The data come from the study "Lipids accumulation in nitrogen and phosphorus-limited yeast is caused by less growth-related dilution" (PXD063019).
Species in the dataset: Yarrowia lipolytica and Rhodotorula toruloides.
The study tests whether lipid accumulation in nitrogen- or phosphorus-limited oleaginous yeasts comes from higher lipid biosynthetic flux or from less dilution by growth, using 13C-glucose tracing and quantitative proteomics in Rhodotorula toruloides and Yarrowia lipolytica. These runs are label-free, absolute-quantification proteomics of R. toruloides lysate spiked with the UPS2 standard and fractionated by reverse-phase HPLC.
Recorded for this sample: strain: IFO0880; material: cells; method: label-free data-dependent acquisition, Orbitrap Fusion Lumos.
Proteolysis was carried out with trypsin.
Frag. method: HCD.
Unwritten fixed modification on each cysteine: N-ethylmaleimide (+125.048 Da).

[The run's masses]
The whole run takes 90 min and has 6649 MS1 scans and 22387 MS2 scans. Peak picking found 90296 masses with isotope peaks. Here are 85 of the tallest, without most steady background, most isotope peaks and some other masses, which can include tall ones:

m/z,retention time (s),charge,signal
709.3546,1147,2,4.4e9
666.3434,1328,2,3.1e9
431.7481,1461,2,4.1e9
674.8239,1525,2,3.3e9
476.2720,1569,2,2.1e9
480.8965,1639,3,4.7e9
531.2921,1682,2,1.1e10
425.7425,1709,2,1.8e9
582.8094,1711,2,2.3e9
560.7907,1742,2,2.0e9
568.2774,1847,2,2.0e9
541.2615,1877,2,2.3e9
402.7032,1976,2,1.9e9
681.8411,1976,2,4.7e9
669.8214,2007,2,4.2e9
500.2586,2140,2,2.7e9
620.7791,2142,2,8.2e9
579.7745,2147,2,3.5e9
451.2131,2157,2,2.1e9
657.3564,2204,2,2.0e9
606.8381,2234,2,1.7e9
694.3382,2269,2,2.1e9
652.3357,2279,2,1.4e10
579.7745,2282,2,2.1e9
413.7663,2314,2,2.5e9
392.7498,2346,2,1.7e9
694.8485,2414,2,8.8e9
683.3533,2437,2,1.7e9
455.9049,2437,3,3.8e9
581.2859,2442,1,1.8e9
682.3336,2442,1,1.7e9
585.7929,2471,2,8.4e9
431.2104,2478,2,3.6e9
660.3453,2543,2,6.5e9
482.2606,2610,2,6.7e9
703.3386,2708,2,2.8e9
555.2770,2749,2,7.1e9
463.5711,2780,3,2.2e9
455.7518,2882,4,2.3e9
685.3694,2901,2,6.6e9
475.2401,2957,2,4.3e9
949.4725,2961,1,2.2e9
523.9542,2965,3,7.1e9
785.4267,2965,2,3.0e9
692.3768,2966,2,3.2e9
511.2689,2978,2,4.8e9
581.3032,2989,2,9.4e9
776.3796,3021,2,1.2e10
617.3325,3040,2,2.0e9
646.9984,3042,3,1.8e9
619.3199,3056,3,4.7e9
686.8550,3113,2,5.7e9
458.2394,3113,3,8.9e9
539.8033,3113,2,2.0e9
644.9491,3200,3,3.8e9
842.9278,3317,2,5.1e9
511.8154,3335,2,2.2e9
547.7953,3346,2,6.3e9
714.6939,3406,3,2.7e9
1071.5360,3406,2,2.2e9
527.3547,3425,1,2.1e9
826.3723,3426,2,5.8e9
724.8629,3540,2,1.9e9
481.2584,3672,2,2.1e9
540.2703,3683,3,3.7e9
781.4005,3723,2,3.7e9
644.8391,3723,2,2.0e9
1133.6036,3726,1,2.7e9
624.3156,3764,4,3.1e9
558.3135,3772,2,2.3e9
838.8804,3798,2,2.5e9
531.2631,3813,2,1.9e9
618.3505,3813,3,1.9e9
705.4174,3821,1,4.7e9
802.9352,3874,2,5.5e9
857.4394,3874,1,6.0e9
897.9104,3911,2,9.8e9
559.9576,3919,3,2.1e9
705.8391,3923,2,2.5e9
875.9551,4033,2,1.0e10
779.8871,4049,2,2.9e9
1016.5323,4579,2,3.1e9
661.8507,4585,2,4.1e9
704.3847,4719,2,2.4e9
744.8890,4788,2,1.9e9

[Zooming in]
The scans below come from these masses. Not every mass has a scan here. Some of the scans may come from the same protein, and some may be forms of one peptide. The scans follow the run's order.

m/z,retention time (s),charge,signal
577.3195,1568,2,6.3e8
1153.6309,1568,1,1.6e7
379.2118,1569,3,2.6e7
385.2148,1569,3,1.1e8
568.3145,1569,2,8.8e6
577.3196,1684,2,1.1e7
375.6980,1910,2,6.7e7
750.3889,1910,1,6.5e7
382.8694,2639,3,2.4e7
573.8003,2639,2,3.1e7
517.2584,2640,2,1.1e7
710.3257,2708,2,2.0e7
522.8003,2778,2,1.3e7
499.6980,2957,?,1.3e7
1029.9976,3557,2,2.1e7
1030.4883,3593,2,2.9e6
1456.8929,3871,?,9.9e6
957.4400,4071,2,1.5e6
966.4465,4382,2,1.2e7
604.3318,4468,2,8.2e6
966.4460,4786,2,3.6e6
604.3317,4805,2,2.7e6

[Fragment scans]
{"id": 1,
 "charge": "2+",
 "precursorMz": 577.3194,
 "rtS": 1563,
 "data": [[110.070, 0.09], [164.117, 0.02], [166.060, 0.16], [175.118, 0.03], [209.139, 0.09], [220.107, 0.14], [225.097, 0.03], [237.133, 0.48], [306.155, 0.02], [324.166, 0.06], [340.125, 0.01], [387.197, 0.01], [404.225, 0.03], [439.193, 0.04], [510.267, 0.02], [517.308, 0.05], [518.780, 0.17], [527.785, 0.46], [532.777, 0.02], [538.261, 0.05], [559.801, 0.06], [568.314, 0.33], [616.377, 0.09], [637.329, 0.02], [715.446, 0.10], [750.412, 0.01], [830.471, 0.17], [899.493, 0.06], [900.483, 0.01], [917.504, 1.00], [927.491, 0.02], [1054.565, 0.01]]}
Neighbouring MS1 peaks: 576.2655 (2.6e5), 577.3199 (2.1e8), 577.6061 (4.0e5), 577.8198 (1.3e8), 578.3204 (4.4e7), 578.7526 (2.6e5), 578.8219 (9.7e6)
Best match: VHSDVVLTQR
P(correct): 99%
Protein: Aminopeptidase (FGENESH: predicted gene_1.624, A0A0K3C7F8)
Marked peaks: 917.504 = y(8)+, 237.133 = b(2)+, 527.785 = y(9)++, 568.314 = p-H2O++, 518.780 = y(9)-H2O++, 830.471 = y(7)+, 715.446 = y(6)+, 209.139 = a(2)+, 616.377 = y(5)+, 110.070 = H immonium, 899.493 = y(8)-H2O+, 324.166 = b(3)+, 517.308 = y(4)+, 538.261 = b(5)+, 439.193 = b(4)+, 225.097 = internal HS, 404.225 = y(3)+, 175.118 = y(1)+, 637.329 = b(6)+, 306.155 = b(3)-H2O+, 510.267 = a(5)+, 1054.565 = y(9)+, 750.412 = b(7)+, 340.125 = internal HSD, 900.483 = y(8)-NH3+, 387.197 = y(3)-NH3+

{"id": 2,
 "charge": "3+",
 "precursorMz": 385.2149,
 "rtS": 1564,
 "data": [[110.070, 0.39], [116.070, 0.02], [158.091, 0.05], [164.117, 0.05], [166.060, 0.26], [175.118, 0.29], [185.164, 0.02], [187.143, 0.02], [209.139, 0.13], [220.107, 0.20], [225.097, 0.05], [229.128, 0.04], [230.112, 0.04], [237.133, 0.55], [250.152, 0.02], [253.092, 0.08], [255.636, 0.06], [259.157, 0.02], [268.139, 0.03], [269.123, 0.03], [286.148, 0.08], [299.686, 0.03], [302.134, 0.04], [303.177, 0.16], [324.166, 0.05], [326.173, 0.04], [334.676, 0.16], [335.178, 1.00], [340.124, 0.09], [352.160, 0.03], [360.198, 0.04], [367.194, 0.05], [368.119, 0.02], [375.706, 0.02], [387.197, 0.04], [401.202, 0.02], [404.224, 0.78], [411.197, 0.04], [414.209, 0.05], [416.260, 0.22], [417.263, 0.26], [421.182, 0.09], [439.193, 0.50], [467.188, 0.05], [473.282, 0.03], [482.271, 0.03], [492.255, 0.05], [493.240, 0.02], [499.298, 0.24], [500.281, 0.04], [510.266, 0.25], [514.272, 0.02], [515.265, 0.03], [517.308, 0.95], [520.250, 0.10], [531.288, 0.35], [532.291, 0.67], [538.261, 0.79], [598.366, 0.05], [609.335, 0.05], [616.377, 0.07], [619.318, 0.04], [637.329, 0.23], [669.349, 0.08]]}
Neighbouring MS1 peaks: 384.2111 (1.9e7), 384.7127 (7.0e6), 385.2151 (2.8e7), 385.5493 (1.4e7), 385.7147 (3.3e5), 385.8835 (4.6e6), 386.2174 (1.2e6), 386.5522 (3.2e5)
Same neutral mass as scan 1, at another charge and at about the same time. Recurring here: that scan's b(3)+, b(4)+, b(5)+, b(6)+, y(1)+, y(3)+, y(4)+ and y(5)+.
Best match: VHSDVVLTQR
P(correct): 99%
Protein: Aminopeptidase (FGENESH: predicted gene_1.624, A0A0K3C7F8)
Marked peaks: 517.308 = y(4)+, 538.261 = b(5)+, 404.224 = y(3)+, 237.133 = b(2)+, 439.193 = b(4)+, 110.070 = H immonium, 175.118 = y(1)+, 510.266 = a(5)+, 499.298 = y(4)-H2O+, 637.329 = b(6)+, 303.177 = y(2)+, 209.139 = a(2)+, 520.250 = b(5)-H2O+, 340.124 = internal HSD, 421.182 = b(4)-H2O+, 286.148 = y(2)-NH3+, 616.377 = y(5)+, 598.366 = y(5)-H2O+, 609.335 = a(6)+, 158.091 = y(1)-NH3+, 324.166 = b(3)+, 225.097 = internal HS, 500.281 = y(4)-NH3+, 230.112 = internal TQ, 387.197 = y(3)-NH3+, 411.197 = a(4)+, 302.134 = internal SDV, 619.318 = b(6)-H2O+, 299.686 = y(5)-H2O++, 259.157 = y(4)++, 250.152 = y(4)-H2O++, 375.706 = b(7)++, 401.202 = internal SDVV

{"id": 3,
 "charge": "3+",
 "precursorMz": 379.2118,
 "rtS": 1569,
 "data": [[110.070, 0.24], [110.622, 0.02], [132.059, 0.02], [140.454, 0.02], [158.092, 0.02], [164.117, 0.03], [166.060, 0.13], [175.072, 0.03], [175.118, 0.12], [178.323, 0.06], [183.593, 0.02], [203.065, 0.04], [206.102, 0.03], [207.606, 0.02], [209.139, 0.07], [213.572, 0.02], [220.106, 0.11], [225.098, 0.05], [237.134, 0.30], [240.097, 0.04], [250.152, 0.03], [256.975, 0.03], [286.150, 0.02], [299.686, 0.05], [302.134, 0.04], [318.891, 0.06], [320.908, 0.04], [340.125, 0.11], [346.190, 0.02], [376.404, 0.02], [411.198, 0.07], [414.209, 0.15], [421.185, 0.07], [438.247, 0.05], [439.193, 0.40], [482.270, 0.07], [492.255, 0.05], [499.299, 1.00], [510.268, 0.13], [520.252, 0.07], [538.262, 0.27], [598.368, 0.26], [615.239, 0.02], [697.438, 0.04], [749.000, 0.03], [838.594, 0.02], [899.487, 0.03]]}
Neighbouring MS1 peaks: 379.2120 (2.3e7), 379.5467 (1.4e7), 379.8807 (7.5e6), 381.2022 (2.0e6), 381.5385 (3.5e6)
Against scan 2, the neutral mass is about 18.01 Da lighter. The peaks in common include that scan's b(2)+, b(4)+, b(5)+ and y(1)+. Moved by the same mass, divided by the ion's charge: that scan's y(4)+ to 499.299, y(4)++ to 250.152, y(5)+ to 598.368.
Best match: VHSDVVLT[Dehydrated]QR
P(correct): 85%
Runners-up: other - 15%
Protein: Aminopeptidase (FGENESH: predicted gene_1.624, A0A0K3C7F8)
Marked peaks: 499.299 = y(4)+, 439.193 = b(4)+, 237.134 = b(2)+, 538.262 = b(5)+, 598.368 = y(5)+, 110.070 = H immonium, 510.268 = y(9)-NH3++, 175.118 = y(1)+, 340.125 = internal HSD, 520.252 = b(5)-H2O+, 411.198 = a(4)+, 421.185 = b(4)-H2O+, 209.139 = a(2)+, 482.270 = y(4)-NH3+, 299.686 = y(5)++, 225.098 = internal HS, 697.438 = y(6)+, 203.065 = internal SD, 302.134 = internal SDV, 250.152 = y(4)++, 899.487 = y(8)+, 175.072 = internal SD-CO, 286.150 = y(2)-NH3+, 158.092 = y(1)-NH3+, 346.190 = y(9)+++

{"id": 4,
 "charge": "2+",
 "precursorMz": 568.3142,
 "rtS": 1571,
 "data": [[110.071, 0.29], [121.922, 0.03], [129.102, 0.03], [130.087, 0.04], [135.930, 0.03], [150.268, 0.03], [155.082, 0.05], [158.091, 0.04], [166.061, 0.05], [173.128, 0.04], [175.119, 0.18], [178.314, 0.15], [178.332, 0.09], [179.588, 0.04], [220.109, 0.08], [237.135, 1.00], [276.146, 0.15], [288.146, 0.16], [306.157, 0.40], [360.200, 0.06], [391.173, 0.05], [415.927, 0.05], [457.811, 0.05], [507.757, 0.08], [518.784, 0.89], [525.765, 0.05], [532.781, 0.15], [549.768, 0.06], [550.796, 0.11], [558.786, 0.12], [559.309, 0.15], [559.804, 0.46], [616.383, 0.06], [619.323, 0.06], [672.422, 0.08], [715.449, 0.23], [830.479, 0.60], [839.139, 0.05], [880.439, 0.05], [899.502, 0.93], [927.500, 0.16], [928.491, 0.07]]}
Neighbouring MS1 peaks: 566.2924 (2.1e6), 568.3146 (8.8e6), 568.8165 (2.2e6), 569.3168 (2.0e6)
The same neutral mass as scan 3, in a different charge state and at about the same time. A modification may sit on another residue here, which would move the fragments between the two sites. Shared peaks include that scan's b(2)+, y(1)+ and y(8)+.
Best match: VHS[Dehydrated]DVVLTQR
P(correct): 90%
Protein: Aminopeptidase (FGENESH: predicted gene_1.624, A0A0K3C7F8)
Marked peaks: 237.135 = b(2)+, 899.502 = y(8)+, 518.784 = y(9)++, 830.479 = y(7)+, 559.804 = p-NH3++, 306.157 = b(3)+, 110.071 = H immonium, 715.449 = y(6)+, 175.119 = y(1)+, 288.146 = b(3)-H2O+, 559.309 = p-H2O++, 616.383 = y(5)+, 619.323 = b(6)+, 158.091 = y(1)-NH3+

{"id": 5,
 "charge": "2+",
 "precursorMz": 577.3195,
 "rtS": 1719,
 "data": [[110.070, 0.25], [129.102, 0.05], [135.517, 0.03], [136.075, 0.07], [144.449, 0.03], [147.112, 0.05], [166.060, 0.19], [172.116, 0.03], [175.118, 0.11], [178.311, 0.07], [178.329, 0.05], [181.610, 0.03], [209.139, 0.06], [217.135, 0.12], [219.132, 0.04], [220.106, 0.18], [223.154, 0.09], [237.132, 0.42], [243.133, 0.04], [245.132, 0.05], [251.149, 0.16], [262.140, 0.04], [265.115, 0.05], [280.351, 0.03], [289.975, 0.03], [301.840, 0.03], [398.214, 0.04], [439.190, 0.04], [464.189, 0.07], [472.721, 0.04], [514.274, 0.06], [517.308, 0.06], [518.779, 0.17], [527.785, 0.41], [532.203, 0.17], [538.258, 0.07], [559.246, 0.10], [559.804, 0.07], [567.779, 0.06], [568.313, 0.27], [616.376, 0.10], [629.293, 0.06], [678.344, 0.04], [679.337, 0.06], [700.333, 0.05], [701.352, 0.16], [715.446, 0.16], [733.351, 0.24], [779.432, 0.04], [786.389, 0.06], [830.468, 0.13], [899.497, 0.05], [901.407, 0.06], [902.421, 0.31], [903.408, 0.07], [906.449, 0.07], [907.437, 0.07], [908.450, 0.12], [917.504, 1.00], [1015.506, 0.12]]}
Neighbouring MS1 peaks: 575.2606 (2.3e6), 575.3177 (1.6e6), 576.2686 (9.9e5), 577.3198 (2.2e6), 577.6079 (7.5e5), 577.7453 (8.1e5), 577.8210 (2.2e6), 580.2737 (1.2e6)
Same precursor as scan 1, but 3 min later. The peaks in common include that scan's b(5)+, y(1)+, y(4)+, y(5)+, y(6)+, y(7)+, y(8)+ and y(9)++.
Best match: VHSDVVLTQR
P(correct): 99%
Protein: Aminopeptidase (FGENESH: predicted gene_1.624, A0A0K3C7F8)
Marked peaks: 917.504 = y(8)+, 237.132 = b(2)+, 527.785 = y(9)++, 568.313 = p-H2O++, 110.070 = H immonium, 518.779 = y(9)-H2O++, 715.446 = y(6)+, 830.468 = y(7)+, 175.118 = y(1)+, 616.376 = y(5)+, 538.258 = b(5)+, 209.139 = a(2)+, 517.308 = y(4)+, 899.497 = y(8)-H2O+, 439.190 = b(4)+

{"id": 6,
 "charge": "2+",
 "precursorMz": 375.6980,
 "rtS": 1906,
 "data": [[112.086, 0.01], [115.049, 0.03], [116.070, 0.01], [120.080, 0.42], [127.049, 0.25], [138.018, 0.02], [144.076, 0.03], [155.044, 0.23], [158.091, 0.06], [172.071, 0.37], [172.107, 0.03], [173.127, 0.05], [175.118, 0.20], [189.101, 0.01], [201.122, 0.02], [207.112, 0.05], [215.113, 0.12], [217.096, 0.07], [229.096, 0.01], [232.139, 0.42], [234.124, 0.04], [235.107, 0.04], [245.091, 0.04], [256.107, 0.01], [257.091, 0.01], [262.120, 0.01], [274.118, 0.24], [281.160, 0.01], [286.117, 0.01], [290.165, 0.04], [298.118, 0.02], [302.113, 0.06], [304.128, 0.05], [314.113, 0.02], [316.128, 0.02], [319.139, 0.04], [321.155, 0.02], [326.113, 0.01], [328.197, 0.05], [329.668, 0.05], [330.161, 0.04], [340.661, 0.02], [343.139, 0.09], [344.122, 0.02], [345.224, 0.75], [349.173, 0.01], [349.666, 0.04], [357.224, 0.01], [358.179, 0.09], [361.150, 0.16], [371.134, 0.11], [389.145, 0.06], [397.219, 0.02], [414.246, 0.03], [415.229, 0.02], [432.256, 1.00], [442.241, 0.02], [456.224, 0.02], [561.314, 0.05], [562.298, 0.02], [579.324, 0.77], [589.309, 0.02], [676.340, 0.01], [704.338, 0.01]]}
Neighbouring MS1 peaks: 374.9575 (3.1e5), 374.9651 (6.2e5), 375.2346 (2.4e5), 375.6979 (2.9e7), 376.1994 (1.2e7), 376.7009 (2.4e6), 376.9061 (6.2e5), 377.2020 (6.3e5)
Best match: GNFSIGR
P(correct): 99%
Protein: Aminopeptidase (FGENESH: predicted gene_1.624, A0A0K3C7F8)
Marked peaks: 432.256 = y(4)+, 579.324 = y(5)+, 345.224 = y(3)+, 120.080 = F immonium, 232.139 = y(2)+, 172.071 = b(2)+, 155.044 = b(2)-NH3+, 175.118 = y(1)+, 215.113 = y(2)-NH3+, 217.096 = internal FS-H2O, 389.145 = b(4)-NH3+, 302.113 = b(3)-NH3+, 158.091 = y(1)-NH3+, 207.112 = internal FS-CO, 561.314 = y(5)-H2O+, 173.127 = internal SI-CO, 328.197 = y(3)-NH3+, 235.107 = internal FS, 234.124 = internal NF-CO, 319.139 = b(3)+, 290.165 = y(5)++, 414.246 = y(4)-H2O+, 144.076 = a(2)+, 562.298 = y(5)-NH3+, 415.229 = y(4)-NH3+, 201.122 = internal SI, 676.340 = y(6)-NH3+, 262.120 = internal NF, 281.160 = y(5)-H2O++, 112.086 = R-NH3 immonium

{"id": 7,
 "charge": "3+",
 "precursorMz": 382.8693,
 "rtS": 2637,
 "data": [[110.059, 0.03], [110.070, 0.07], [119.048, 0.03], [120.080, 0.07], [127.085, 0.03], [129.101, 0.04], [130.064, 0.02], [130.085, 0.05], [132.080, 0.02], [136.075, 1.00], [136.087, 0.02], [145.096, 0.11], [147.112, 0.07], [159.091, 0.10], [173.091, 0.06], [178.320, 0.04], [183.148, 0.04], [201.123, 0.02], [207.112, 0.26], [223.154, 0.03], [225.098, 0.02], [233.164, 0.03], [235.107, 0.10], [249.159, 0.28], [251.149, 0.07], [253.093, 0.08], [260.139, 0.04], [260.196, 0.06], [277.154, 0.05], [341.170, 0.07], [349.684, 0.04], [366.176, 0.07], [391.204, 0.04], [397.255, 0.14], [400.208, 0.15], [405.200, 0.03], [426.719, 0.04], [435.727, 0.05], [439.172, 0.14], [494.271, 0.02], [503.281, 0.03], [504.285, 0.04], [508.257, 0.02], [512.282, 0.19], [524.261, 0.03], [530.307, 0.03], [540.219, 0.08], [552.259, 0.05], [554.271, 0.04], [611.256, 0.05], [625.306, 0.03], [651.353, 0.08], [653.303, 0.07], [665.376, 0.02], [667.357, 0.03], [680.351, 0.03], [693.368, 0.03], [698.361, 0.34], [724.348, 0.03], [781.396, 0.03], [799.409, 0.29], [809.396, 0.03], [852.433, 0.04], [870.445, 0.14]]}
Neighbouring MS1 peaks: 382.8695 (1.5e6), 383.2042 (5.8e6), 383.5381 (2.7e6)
Best match: LYATWDHIK
P(correct): 99%
Protein: Aminopeptidase (FGENESH: predicted gene_1.624, A0A0K3C7F8)
Marked peaks: 136.075 = Y immonium, 698.361 = y(5)+, 799.409 = y(6)+, 249.159 = a(2)+, 207.112 = internal YA-CO, 512.282 = y(4)+, 400.208 = y(6)++, 439.172 = internal WDH, 397.255 = y(3)+, 870.445 = y(7)+, 145.096 = internal AT-CO, 235.107 = internal YA, 159.091 = W immonium, 253.093 = internal DH, 540.219 = internal TWDH, 341.170 = y(5)-NH3++, 251.149 = internal HI, 147.112 = y(1)+, 110.070 = H immonium, 366.176 = internal DHI, 260.196 = y(2)+, 173.091 = internal AT, 435.727 = y(7)++, 130.085 = y(1)-NH3+, 277.154 = b(2)+, 552.259 = internal WDHI, 391.204 = y(6)-H2O++, 349.684 = y(5)++, 426.719 = y(7)-H2O++, 129.101 = y(1)-H2O+, 852.433 = y(7)-H2O+, 223.154 = internal HI-CO, 781.396 = y(6)-H2O+, 680.351 = y(5)-H2O+, 225.098 = internal DH-CO, 508.257 = y(8)-H2O++, 494.271 = y(4)-H2O+

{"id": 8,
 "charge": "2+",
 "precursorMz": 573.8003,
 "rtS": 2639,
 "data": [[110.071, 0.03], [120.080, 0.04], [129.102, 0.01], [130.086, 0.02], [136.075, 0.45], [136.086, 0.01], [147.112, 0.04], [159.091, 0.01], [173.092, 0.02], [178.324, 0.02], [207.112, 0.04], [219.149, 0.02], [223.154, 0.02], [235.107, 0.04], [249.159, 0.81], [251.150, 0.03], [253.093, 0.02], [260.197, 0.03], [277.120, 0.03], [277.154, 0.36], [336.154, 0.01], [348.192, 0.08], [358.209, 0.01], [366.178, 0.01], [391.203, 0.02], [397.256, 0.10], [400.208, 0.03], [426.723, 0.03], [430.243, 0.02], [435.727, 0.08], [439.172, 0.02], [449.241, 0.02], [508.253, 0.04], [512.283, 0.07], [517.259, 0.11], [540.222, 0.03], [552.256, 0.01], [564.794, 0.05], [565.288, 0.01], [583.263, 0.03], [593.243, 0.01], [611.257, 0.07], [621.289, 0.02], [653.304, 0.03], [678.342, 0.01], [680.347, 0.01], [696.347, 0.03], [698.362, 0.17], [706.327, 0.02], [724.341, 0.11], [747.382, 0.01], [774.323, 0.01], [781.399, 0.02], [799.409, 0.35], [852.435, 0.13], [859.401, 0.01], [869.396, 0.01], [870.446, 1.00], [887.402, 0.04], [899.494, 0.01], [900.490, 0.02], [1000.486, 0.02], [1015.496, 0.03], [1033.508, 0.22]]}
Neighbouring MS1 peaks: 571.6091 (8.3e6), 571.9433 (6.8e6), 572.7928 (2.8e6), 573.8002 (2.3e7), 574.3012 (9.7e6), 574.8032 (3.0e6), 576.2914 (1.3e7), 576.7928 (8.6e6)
Same neutral mass as scan 7, in a different charge state and at about the same time. The peaks in common include scan 7's y(2)+, y(3)+, y(4)+, y(5)+, y(6)+, y(6)++, y(7)+ and y(7)++.
Best match: LYATWDHIK
P(correct): 99%
Protein: Aminopeptidase (FGENESH: predicted gene_1.624, A0A0K3C7F8)
Marked peaks: 870.446 = y(7)+, 249.159 = a(2)+, 136.075 = Y immonium, 277.154 = b(2)+, 799.409 = y(6)+, 1033.508 = y(8)+, 698.362 = y(5)+, 852.435 = y(7)-H2O+, 517.259 = y(8)++, 397.256 = y(3)+, 435.727 = y(7)++, 348.192 = b(3)+, 512.283 = y(4)+, 564.794 = p-H2O++, 147.112 = y(1)+, 508.253 = y(8)-H2O++, 887.402 = b(7)+, 235.107 = internal YA, 207.112 = internal YA-CO, 400.208 = y(6)++, 110.071 = H immonium, 540.222 = internal TWDH, 260.197 = y(2)+, 1015.496 = y(8)-H2O+, 426.723 = y(7)-H2O++, 251.150 = internal HI, 439.172 = internal WDH, 130.086 = y(1)-NH3+, 1000.486 = b(8)+, 781.399 = y(6)-H2O+, 391.203 = y(6)-H2O++, 173.092 = internal AT, 449.241 = b(4)+, 253.093 = internal DH, 223.154 = internal HI-CO, 565.288 = p-NH3++, 129.102 = y(1)-H2O+, 366.178 = internal DHI, 552.256 = internal WDHI, 159.091 = W immonium, 869.396 = b(7)-H2O+, 336.154 = internal YAT, 680.347 = y(5)-H2O+

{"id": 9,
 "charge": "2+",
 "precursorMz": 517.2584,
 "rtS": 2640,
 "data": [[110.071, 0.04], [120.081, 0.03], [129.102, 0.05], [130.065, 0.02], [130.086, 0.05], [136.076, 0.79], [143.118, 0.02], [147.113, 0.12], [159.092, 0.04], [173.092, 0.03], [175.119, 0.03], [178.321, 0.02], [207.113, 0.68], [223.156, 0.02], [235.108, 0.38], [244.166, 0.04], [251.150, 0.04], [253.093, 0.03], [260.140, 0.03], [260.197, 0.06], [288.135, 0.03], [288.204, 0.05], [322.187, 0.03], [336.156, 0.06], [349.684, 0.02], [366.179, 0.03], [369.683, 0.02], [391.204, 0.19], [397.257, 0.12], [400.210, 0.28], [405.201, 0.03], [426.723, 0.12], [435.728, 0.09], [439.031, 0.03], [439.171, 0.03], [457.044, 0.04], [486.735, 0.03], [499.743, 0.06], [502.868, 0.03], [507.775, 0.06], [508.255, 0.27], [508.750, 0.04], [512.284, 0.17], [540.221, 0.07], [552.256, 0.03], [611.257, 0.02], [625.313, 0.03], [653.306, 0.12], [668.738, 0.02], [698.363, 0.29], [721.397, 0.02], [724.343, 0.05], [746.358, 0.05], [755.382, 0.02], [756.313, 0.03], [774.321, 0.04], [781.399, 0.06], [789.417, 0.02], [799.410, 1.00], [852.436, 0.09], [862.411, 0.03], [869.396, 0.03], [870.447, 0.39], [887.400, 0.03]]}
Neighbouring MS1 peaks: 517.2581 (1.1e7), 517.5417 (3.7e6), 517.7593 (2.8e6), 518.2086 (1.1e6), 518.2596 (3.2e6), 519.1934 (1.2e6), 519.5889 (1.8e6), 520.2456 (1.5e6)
Against scan 8, the neutral mass is about 113.08 Da lighter. The two peak together, so the shorter may have broken off the longer in the ion source. Shared peaks include that scan's y(2)+, y(3)+, y(4)+, y(5)+, y(6)+, y(6)++, y(7)+ and y(7)++. Shifted by that mass: scan 8's b(3)+ to 235.108 (b(2)+ here), b(4)+ to 336.156 (b(3)+ here), b(7)+ to 774.321 (b(6)+ here), b(8)+ to 887.400 (b(7)+ here).
Best match: YATWDHIK
P(correct): 99%
Protein: Aminopeptidase (FGENESH: predicted gene_1.624, A0A0K3C7F8)
Marked peaks: 799.410 = y(6)+, 136.076 = Y immonium, 207.113 = a(2)+, 870.447 = y(7)+, 235.108 = b(2)+, 698.363 = y(5)+, 400.210 = y(6)++, 508.255 = p-H2O++, 391.204 = y(6)-H2O++, 512.284 = y(4)+, 147.113 = y(1)+, 397.257 = y(3)+, 426.723 = y(7)-H2O++, 435.728 = y(7)++, 852.436 = y(7)-H2O+, 540.221 = internal TWDH, 260.197 = y(2)+, 336.156 = b(3)+, 781.399 = y(6)-H2O+, 129.102 = y(1)-H2O+, 130.086 = y(1)-NH3+, 508.750 = p-NH3++, 110.071 = H immonium, 774.321 = b(6)+, 159.092 = W immonium, 251.150 = internal HI, 260.140 = internal TW-CO, 887.400 = b(7)+, 366.179 = internal DHI, 869.396 = b(7)-H2O+, 756.313 = b(6)-H2O+, 173.092 = internal AT, 253.093 = internal DH, 552.256 = internal WDHI, 439.171 = internal WDH, 288.135 = internal TW, 349.684 = y(5)++, 223.156 = internal HI-CO

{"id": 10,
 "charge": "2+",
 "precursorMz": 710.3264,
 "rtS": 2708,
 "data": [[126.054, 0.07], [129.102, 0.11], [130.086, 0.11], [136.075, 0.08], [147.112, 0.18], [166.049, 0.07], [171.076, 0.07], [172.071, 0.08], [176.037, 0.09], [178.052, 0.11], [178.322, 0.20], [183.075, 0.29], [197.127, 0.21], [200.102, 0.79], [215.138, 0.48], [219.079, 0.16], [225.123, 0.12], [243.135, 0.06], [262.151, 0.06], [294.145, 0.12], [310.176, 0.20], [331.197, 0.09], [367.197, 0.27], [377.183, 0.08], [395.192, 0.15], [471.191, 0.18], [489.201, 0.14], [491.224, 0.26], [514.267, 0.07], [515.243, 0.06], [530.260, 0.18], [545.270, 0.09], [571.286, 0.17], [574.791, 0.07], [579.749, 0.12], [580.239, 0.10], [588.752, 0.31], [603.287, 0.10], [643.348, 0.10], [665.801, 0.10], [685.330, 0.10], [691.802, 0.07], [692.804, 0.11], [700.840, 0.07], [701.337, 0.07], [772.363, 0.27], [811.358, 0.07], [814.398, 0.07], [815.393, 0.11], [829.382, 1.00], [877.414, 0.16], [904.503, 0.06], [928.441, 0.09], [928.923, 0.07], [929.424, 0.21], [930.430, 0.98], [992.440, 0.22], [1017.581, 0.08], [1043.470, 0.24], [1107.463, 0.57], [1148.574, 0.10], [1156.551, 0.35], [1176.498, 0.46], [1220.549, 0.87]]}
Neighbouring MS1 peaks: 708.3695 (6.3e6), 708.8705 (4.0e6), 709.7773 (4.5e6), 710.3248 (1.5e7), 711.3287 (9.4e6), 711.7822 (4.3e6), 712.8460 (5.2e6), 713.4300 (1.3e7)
Best match: AQLDDSM[Oxidation]LGYYK
P(correct): 99%
Protein: Aminopeptidase (FGENESH: predicted gene_1.624, A0A0K3C7F8)
Marked peaks: 1220.549 = y(10)+, 200.102 = b(2)+, 1107.463 = y(9)+, 1156.551 = y(10)-CH4SO+, 183.075 = b(2)-NH3+, 1043.470 = y(9)-CH4SO+, 992.440 = y(8)+, 310.176 = y(2)+, 147.112 = y(1)+, 530.260 = y(4)+, 877.414 = y(7)+, 130.086 = y(1)-NH3+, 129.102 = y(1)-H2O+, 643.348 = y(5)+, 665.801 = y(11)-H2O++, 928.441 = y(8)-CH4SO+, 136.075 = Y immonium

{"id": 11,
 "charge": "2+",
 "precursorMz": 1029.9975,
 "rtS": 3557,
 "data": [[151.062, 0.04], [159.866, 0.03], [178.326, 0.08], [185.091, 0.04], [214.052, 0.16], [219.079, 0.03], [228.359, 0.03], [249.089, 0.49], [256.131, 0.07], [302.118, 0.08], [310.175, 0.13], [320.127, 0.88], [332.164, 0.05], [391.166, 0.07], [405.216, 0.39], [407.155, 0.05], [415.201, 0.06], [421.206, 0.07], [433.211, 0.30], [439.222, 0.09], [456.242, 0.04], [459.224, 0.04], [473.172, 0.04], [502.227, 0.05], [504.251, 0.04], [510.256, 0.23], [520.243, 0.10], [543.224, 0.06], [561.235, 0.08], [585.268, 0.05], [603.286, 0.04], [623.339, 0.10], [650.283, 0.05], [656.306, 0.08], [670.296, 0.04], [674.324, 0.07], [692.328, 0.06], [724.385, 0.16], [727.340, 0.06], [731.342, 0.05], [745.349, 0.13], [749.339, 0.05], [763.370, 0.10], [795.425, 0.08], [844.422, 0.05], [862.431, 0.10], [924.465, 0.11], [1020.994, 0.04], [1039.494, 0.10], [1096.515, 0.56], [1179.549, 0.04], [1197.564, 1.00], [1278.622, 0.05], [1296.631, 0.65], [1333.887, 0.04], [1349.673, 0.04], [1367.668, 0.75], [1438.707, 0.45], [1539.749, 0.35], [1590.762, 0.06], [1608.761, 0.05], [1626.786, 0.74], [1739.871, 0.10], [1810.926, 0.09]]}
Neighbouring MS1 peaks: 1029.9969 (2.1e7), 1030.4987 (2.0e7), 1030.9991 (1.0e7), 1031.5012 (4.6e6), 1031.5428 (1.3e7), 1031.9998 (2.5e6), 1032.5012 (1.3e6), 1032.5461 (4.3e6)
Best match: TM[Oxidation]AISTAAVTGDEATLAEYK
P(correct): 99%
Protein: Aminopeptidase (FGENESH: predicted gene_1.624, A0A0K3C7F8)
Marked peaks: 1197.564 = y(11)+, 320.127 = b(3)+, 1367.668 = y(13)+, 1626.786 = y(16)+, 1296.631 = y(12)+, 1096.515 = y(10)+, 249.089 = b(2)+, 1438.707 = y(14)+, 405.216 = a(4)+, 1539.749 = y(15)+, 433.211 = b(4)+, 510.256 = y(4)+, 724.385 = y(6)+, 745.349 = b(8)-H2O+, 310.175 = y(2)+, 924.465 = y(8)+, 623.339 = y(5)+, 862.431 = b(9)+, 520.243 = b(5)+, 763.370 = b(8)+, 1039.494 = y(9)+, 1739.871 = y(17)+, 439.222 = y(3)+, 795.425 = y(7)+, 302.118 = b(3)-H2O+, 674.324 = b(7)-H2O+, 256.131 = b(3)-CH4SO+, 421.206 = y(3)-H2O+, 692.328 = b(7)+, 415.201 = b(4)-H2O+, 844.422 = b(9)-H2O+, 502.227 = b(5)-H2O+, 1278.622 = y(12)-H2O+, 332.164 = internal M[Oxidation]AI, 1608.761 = y(16)-H2O+, 185.091 = b(2)-CH4SO+, 1179.549 = y(11)-H2O+, 1020.994 = p-H2O++, 456.242 = b(5)-CH4SO+, 603.286 = b(6)-H2O+, 219.079 = internal M[Oxidation]A

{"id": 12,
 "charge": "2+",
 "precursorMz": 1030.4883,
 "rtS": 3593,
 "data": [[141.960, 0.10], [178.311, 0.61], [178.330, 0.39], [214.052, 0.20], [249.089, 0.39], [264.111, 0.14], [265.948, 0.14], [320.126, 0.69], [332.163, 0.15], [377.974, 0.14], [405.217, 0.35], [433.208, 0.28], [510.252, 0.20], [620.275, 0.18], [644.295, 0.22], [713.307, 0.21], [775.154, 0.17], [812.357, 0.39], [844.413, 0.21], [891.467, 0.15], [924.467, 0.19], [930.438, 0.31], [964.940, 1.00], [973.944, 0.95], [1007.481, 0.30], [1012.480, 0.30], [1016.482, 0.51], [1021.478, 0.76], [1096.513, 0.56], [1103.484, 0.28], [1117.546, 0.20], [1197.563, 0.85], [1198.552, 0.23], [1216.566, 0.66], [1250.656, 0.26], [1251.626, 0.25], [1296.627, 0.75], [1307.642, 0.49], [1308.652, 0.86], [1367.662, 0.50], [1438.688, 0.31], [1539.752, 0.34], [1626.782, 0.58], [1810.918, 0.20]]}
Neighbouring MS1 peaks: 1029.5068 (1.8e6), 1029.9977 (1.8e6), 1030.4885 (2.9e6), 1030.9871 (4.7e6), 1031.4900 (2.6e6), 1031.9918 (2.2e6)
Best match: TM[Oxidation]AISTAAVTGDEATLAEYK isolated at M+1
P(correct): 90%
Protein: Aminopeptidase (FGENESH: predicted gene_1.624, A0A0K3C7F8)
Marked peaks: 1197.563 = y(11)+, 1021.478 = p-NH3++, 1296.627 = y(12)+, 320.126 = b(3)+, 1626.782 = y(16)+, 1096.513 = y(10)+, 1367.662 = y(13)+, 249.089 = b(2)+, 405.217 = a(4)+, 1539.752 = y(15)+, 1438.688 = y(14)+, 433.208 = b(4)+, 844.413 = b(9)-H2O+, 1810.918 = y(18)+, 510.252 = y(4)+, 924.467 = y(8)+, 332.163 = internal M[Oxidation]AI

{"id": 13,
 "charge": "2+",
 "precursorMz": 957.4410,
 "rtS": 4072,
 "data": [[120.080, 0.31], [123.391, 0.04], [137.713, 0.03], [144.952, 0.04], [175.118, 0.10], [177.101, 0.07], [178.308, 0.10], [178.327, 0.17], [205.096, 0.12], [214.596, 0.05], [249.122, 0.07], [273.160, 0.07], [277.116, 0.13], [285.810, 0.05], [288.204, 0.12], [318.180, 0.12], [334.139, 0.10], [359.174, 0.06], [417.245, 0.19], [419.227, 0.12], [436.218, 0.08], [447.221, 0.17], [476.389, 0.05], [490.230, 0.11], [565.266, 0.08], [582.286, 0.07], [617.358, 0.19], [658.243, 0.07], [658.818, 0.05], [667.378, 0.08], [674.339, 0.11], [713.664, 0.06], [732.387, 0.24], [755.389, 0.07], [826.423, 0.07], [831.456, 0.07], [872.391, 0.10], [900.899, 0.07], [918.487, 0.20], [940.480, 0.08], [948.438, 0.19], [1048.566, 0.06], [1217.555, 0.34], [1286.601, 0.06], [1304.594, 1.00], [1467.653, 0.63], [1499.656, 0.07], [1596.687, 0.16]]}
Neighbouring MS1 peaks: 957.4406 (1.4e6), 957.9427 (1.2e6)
Best match: LGFEYSD[Dehydrated]SDSVDTVELR
P(correct): 30%
Runners-up: LGFEYSDSD[Dehydrated]SVDTVELR - 30%; LGFEYSDS[Dehydrated]DSVDTVELR - 25%
These differ only in where the modification sits.
Protein: Aminopeptidase (FGENESH: predicted gene_1.624, A0A0K3C7F8)
Marked peaks, taking the likeliest candidate: 1304.594 = y(12)+, 1467.653 = y(13)+, 1217.555 = y(11)+, 120.080 = F immonium, 732.387 = y(6)+, 918.487 = y(8)+, 617.358 = y(5)+, 417.245 = y(3)+, 948.438 = p-H2O++, 447.221 = b(4)+, 1596.687 = y(14)+, 277.116 = internal FE, 205.096 = internal GF, 419.227 = a(4)+, 288.204 = y(2)+, 318.180 = b(3)+, 334.139 = internal GFE, 175.118 = y(1)+, 872.391 = y(15)++, 177.101 = internal GF-CO, 249.122 = internal FE-CO, 831.456 = y(7)+, 900.899 = y(16)++

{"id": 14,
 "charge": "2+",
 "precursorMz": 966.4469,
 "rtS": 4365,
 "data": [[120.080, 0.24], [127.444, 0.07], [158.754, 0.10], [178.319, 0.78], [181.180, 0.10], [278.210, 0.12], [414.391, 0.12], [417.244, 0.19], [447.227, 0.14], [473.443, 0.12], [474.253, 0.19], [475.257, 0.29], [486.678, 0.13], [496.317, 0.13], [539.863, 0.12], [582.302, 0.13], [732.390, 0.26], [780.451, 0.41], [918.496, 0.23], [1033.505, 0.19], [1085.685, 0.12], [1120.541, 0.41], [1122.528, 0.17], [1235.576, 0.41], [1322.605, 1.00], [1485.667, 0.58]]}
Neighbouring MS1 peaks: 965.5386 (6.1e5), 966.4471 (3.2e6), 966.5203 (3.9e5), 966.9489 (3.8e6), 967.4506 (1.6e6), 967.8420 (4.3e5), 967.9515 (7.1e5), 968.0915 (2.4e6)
Best match: LGFEYSDSDSVDTVELR
P(correct): 99%
Protein: Aminopeptidase (FGENESH: predicted gene_1.624, A0A0K3C7F8)
Marked peaks: 1322.605 = y(12)+, 1485.667 = y(13)+, 1120.541 = y(10)+, 1235.576 = y(11)+, 732.390 = y(6)+, 120.080 = F immonium, 918.496 = y(8)+, 1033.505 = y(9)+, 417.244 = y(3)+, 447.227 = b(4)+

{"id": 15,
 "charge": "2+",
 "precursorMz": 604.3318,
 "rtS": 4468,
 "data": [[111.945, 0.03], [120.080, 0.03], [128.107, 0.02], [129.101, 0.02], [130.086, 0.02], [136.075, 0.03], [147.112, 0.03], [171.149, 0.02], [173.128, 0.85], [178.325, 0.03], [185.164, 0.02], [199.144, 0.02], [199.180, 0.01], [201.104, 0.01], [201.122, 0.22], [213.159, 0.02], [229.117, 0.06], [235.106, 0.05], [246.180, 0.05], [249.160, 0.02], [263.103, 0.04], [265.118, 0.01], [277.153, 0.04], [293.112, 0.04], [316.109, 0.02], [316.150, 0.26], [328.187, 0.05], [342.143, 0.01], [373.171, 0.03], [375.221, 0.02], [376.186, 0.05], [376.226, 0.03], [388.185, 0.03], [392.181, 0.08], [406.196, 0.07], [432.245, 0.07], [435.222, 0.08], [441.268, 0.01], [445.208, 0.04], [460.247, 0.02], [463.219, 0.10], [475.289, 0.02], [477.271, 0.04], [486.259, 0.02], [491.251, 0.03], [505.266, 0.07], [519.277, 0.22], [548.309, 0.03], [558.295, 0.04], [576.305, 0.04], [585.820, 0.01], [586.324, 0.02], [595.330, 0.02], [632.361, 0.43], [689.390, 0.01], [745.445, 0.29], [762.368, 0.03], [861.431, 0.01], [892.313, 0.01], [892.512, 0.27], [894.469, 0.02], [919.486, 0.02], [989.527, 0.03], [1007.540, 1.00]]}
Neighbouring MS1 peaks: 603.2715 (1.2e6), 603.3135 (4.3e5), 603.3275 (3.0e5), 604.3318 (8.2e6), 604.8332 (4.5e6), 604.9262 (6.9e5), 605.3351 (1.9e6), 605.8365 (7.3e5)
Best match: SIDFILSGEVK
P(correct): 99%
Protein: Aminopeptidase (FGENESH: predicted gene_1.624, A0A0K3C7F8)
Marked peaks: 1007.540 = y(9)+, 173.128 = a(2)+, 632.361 = y(6)+, 745.445 = y(7)+, 892.512 = y(8)+, 316.150 = b(3)+, 201.122 = b(2)+, 519.277 = y(5)+, 463.219 = b(4)+, 435.222 = a(4)+, 432.245 = y(4)+, 229.117 = internal ID, 246.180 = y(2)+, 235.106 = internal DF-CO, 376.186 = internal IDF, 445.208 = b(4)-H2O+, 263.103 = internal DF, 558.295 = b(5)-H2O+, 576.305 = b(5)+, 989.527 = y(9)-H2O+, 373.171 = internal SGEV, 548.309 = a(5)+, 147.112 = y(1)+, 120.080 = F immonium, 595.330 = p-H2O++, 130.086 = y(1)-NH3+, 375.221 = y(3)+, 129.101 = y(1)-H2O+, 689.390 = b(6)+

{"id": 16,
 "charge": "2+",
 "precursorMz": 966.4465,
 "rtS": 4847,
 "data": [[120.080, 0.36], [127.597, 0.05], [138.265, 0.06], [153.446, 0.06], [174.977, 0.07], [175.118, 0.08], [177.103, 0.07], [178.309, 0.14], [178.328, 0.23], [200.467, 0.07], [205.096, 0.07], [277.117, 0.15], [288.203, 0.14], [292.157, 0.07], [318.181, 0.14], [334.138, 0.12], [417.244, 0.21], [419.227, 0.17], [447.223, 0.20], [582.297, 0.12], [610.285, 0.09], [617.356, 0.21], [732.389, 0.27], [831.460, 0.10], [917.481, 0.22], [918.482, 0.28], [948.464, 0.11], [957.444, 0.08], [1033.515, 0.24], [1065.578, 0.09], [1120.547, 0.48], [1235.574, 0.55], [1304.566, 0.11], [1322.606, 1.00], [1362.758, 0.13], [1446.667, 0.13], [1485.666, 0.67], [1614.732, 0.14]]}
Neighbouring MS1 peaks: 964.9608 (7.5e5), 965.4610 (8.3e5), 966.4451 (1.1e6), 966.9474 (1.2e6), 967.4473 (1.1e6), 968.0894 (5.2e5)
Same precursor as scan 14, but 8 min later. Shared peaks include scan 14's y(3)+, y(6)+, y(8)+, y(9)+, y(10)+, y(11)+, y(12)+ and y(13)+.
Best match: LGFEYSDSDSVDTVELR
P(correct): 99%
Protein: Aminopeptidase (FGENESH: predicted gene_1.624, A0A0K3C7F8)
Marked peaks: 1322.606 = y(12)+, 1485.666 = y(13)+, 1235.574 = y(11)+, 1120.547 = y(10)+, 120.080 = F immonium, 918.482 = y(8)+, 732.389 = y(6)+, 1033.515 = y(9)+, 417.244 = y(3)+, 617.356 = y(5)+, 447.223 = b(4)+, 419.227 = a(4)+, 277.117 = internal FE, 288.203 = y(2)+, 318.181 = b(3)+, 334.138 = internal GFE, 831.460 = y(7)+, 610.285 = b(5)+, 957.444 = p-H2O++, 175.118 = y(1)+, 205.096 = internal GF, 177.103 = internal GF-CO

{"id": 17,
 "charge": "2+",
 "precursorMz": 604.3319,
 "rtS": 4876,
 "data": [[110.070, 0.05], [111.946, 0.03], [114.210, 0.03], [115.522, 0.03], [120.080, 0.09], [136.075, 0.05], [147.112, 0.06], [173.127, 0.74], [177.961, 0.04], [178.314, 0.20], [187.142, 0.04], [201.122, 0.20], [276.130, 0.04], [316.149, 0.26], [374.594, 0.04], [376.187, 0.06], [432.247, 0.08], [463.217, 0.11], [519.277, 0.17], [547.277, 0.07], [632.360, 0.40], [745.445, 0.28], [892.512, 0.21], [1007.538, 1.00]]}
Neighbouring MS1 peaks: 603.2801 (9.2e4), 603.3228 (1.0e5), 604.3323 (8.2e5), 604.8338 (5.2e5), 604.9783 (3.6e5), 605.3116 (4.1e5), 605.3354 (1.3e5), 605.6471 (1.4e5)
Same precursor as scan 15, but 7 min later. Shared peaks include scan 15's b(4)+, y(1)+, y(4)+, y(5)+, y(6)+, y(7)+, y(8)+ and y(9)+.
Best match: SIDFILSGEVK
P(correct): 99%
Protein: Aminopeptidase (FGENESH: predicted gene_1.624, A0A0K3C7F8)
Marked peaks: 1007.538 = y(9)+, 173.127 = a(2)+, 632.360 = y(6)+, 745.445 = y(7)+, 316.149 = b(3)+, 892.512 = y(8)+, 201.122 = b(2)+, 519.277 = y(5)+, 463.217 = b(4)+, 120.080 = F immonium, 432.247 = y(4)+, 147.112 = y(1)+, 376.187 = internal IDF

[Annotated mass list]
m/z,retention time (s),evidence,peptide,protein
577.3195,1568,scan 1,VHSDVVLTQR,Aminopeptidase (A0A0K3C7F8)
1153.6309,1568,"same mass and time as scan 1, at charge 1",VHSDVVLTQR,Aminopeptidase (A0A0K3C7F8)
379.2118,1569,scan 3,VHSDVVLT[Dehydrated]QR,Aminopeptidase (A0A0K3C7F8)
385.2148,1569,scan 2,VHSDVVLTQR,Aminopeptidase (A0A0K3C7F8)
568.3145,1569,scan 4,VHS[Dehydrated]DVVLTQR,Aminopeptidase (A0A0K3C7F8)
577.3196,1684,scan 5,VHSDVVLTQR,Aminopeptidase (A0A0K3C7F8)
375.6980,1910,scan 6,GNFSIGR,Aminopeptidase (A0A0K3C7F8)
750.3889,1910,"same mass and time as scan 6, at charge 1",GNFSIGR,Aminopeptidase (A0A0K3C7F8)
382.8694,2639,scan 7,LYATWDHIK,Aminopeptidase (A0A0K3C7F8)
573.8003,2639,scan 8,LYATWDHIK,Aminopeptidase (A0A0K3C7F8)
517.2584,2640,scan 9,YATWDHIK,Aminopeptidase (A0A0K3C7F8)
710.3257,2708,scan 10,AQLDDSM[Oxidation]LGYYK,Aminopeptidase (A0A0K3C7F8)
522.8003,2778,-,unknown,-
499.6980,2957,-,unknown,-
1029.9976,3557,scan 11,TM[Oxidation]AISTAAVTGDEATLAEYK,Aminopeptidase (A0A0K3C7F8)
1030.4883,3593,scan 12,TM[Oxidation]AISTAAVTGDEATLAEYK isolated at M+1,Aminopeptidase (A0A0K3C7F8)
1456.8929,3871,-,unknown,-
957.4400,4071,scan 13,LGFEYSD[Dehydrated]SDSVDTVELR (site uncertain),Aminopeptidase (A0A0K3C7F8)
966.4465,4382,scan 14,LGFEYSDSDSVDTVELR,Aminopeptidase (A0A0K3C7F8)
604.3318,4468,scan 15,SIDFILSGEVK,Aminopeptidase (A0A0K3C7F8)
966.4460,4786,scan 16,LGFEYSDSDSVDTVELR,Aminopeptidase (A0A0K3C7F8)
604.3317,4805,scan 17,SIDFILSGEVK,Aminopeptidase (A0A0K3C7F8)

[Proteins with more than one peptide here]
- Scans 1, 2, 3, 4, 5, 6, 7, 8, 9, 10, 11, 12, 13, 14, 15, 16 and 17: 8 peptides of Aminopeptidase (FGENESH: predicted gene_1.624, A0A0K3C7F8). These scans cover residues 114-125, 284-292, 572-581, 711-747, 818-828 and 866-872 of its 938 residues.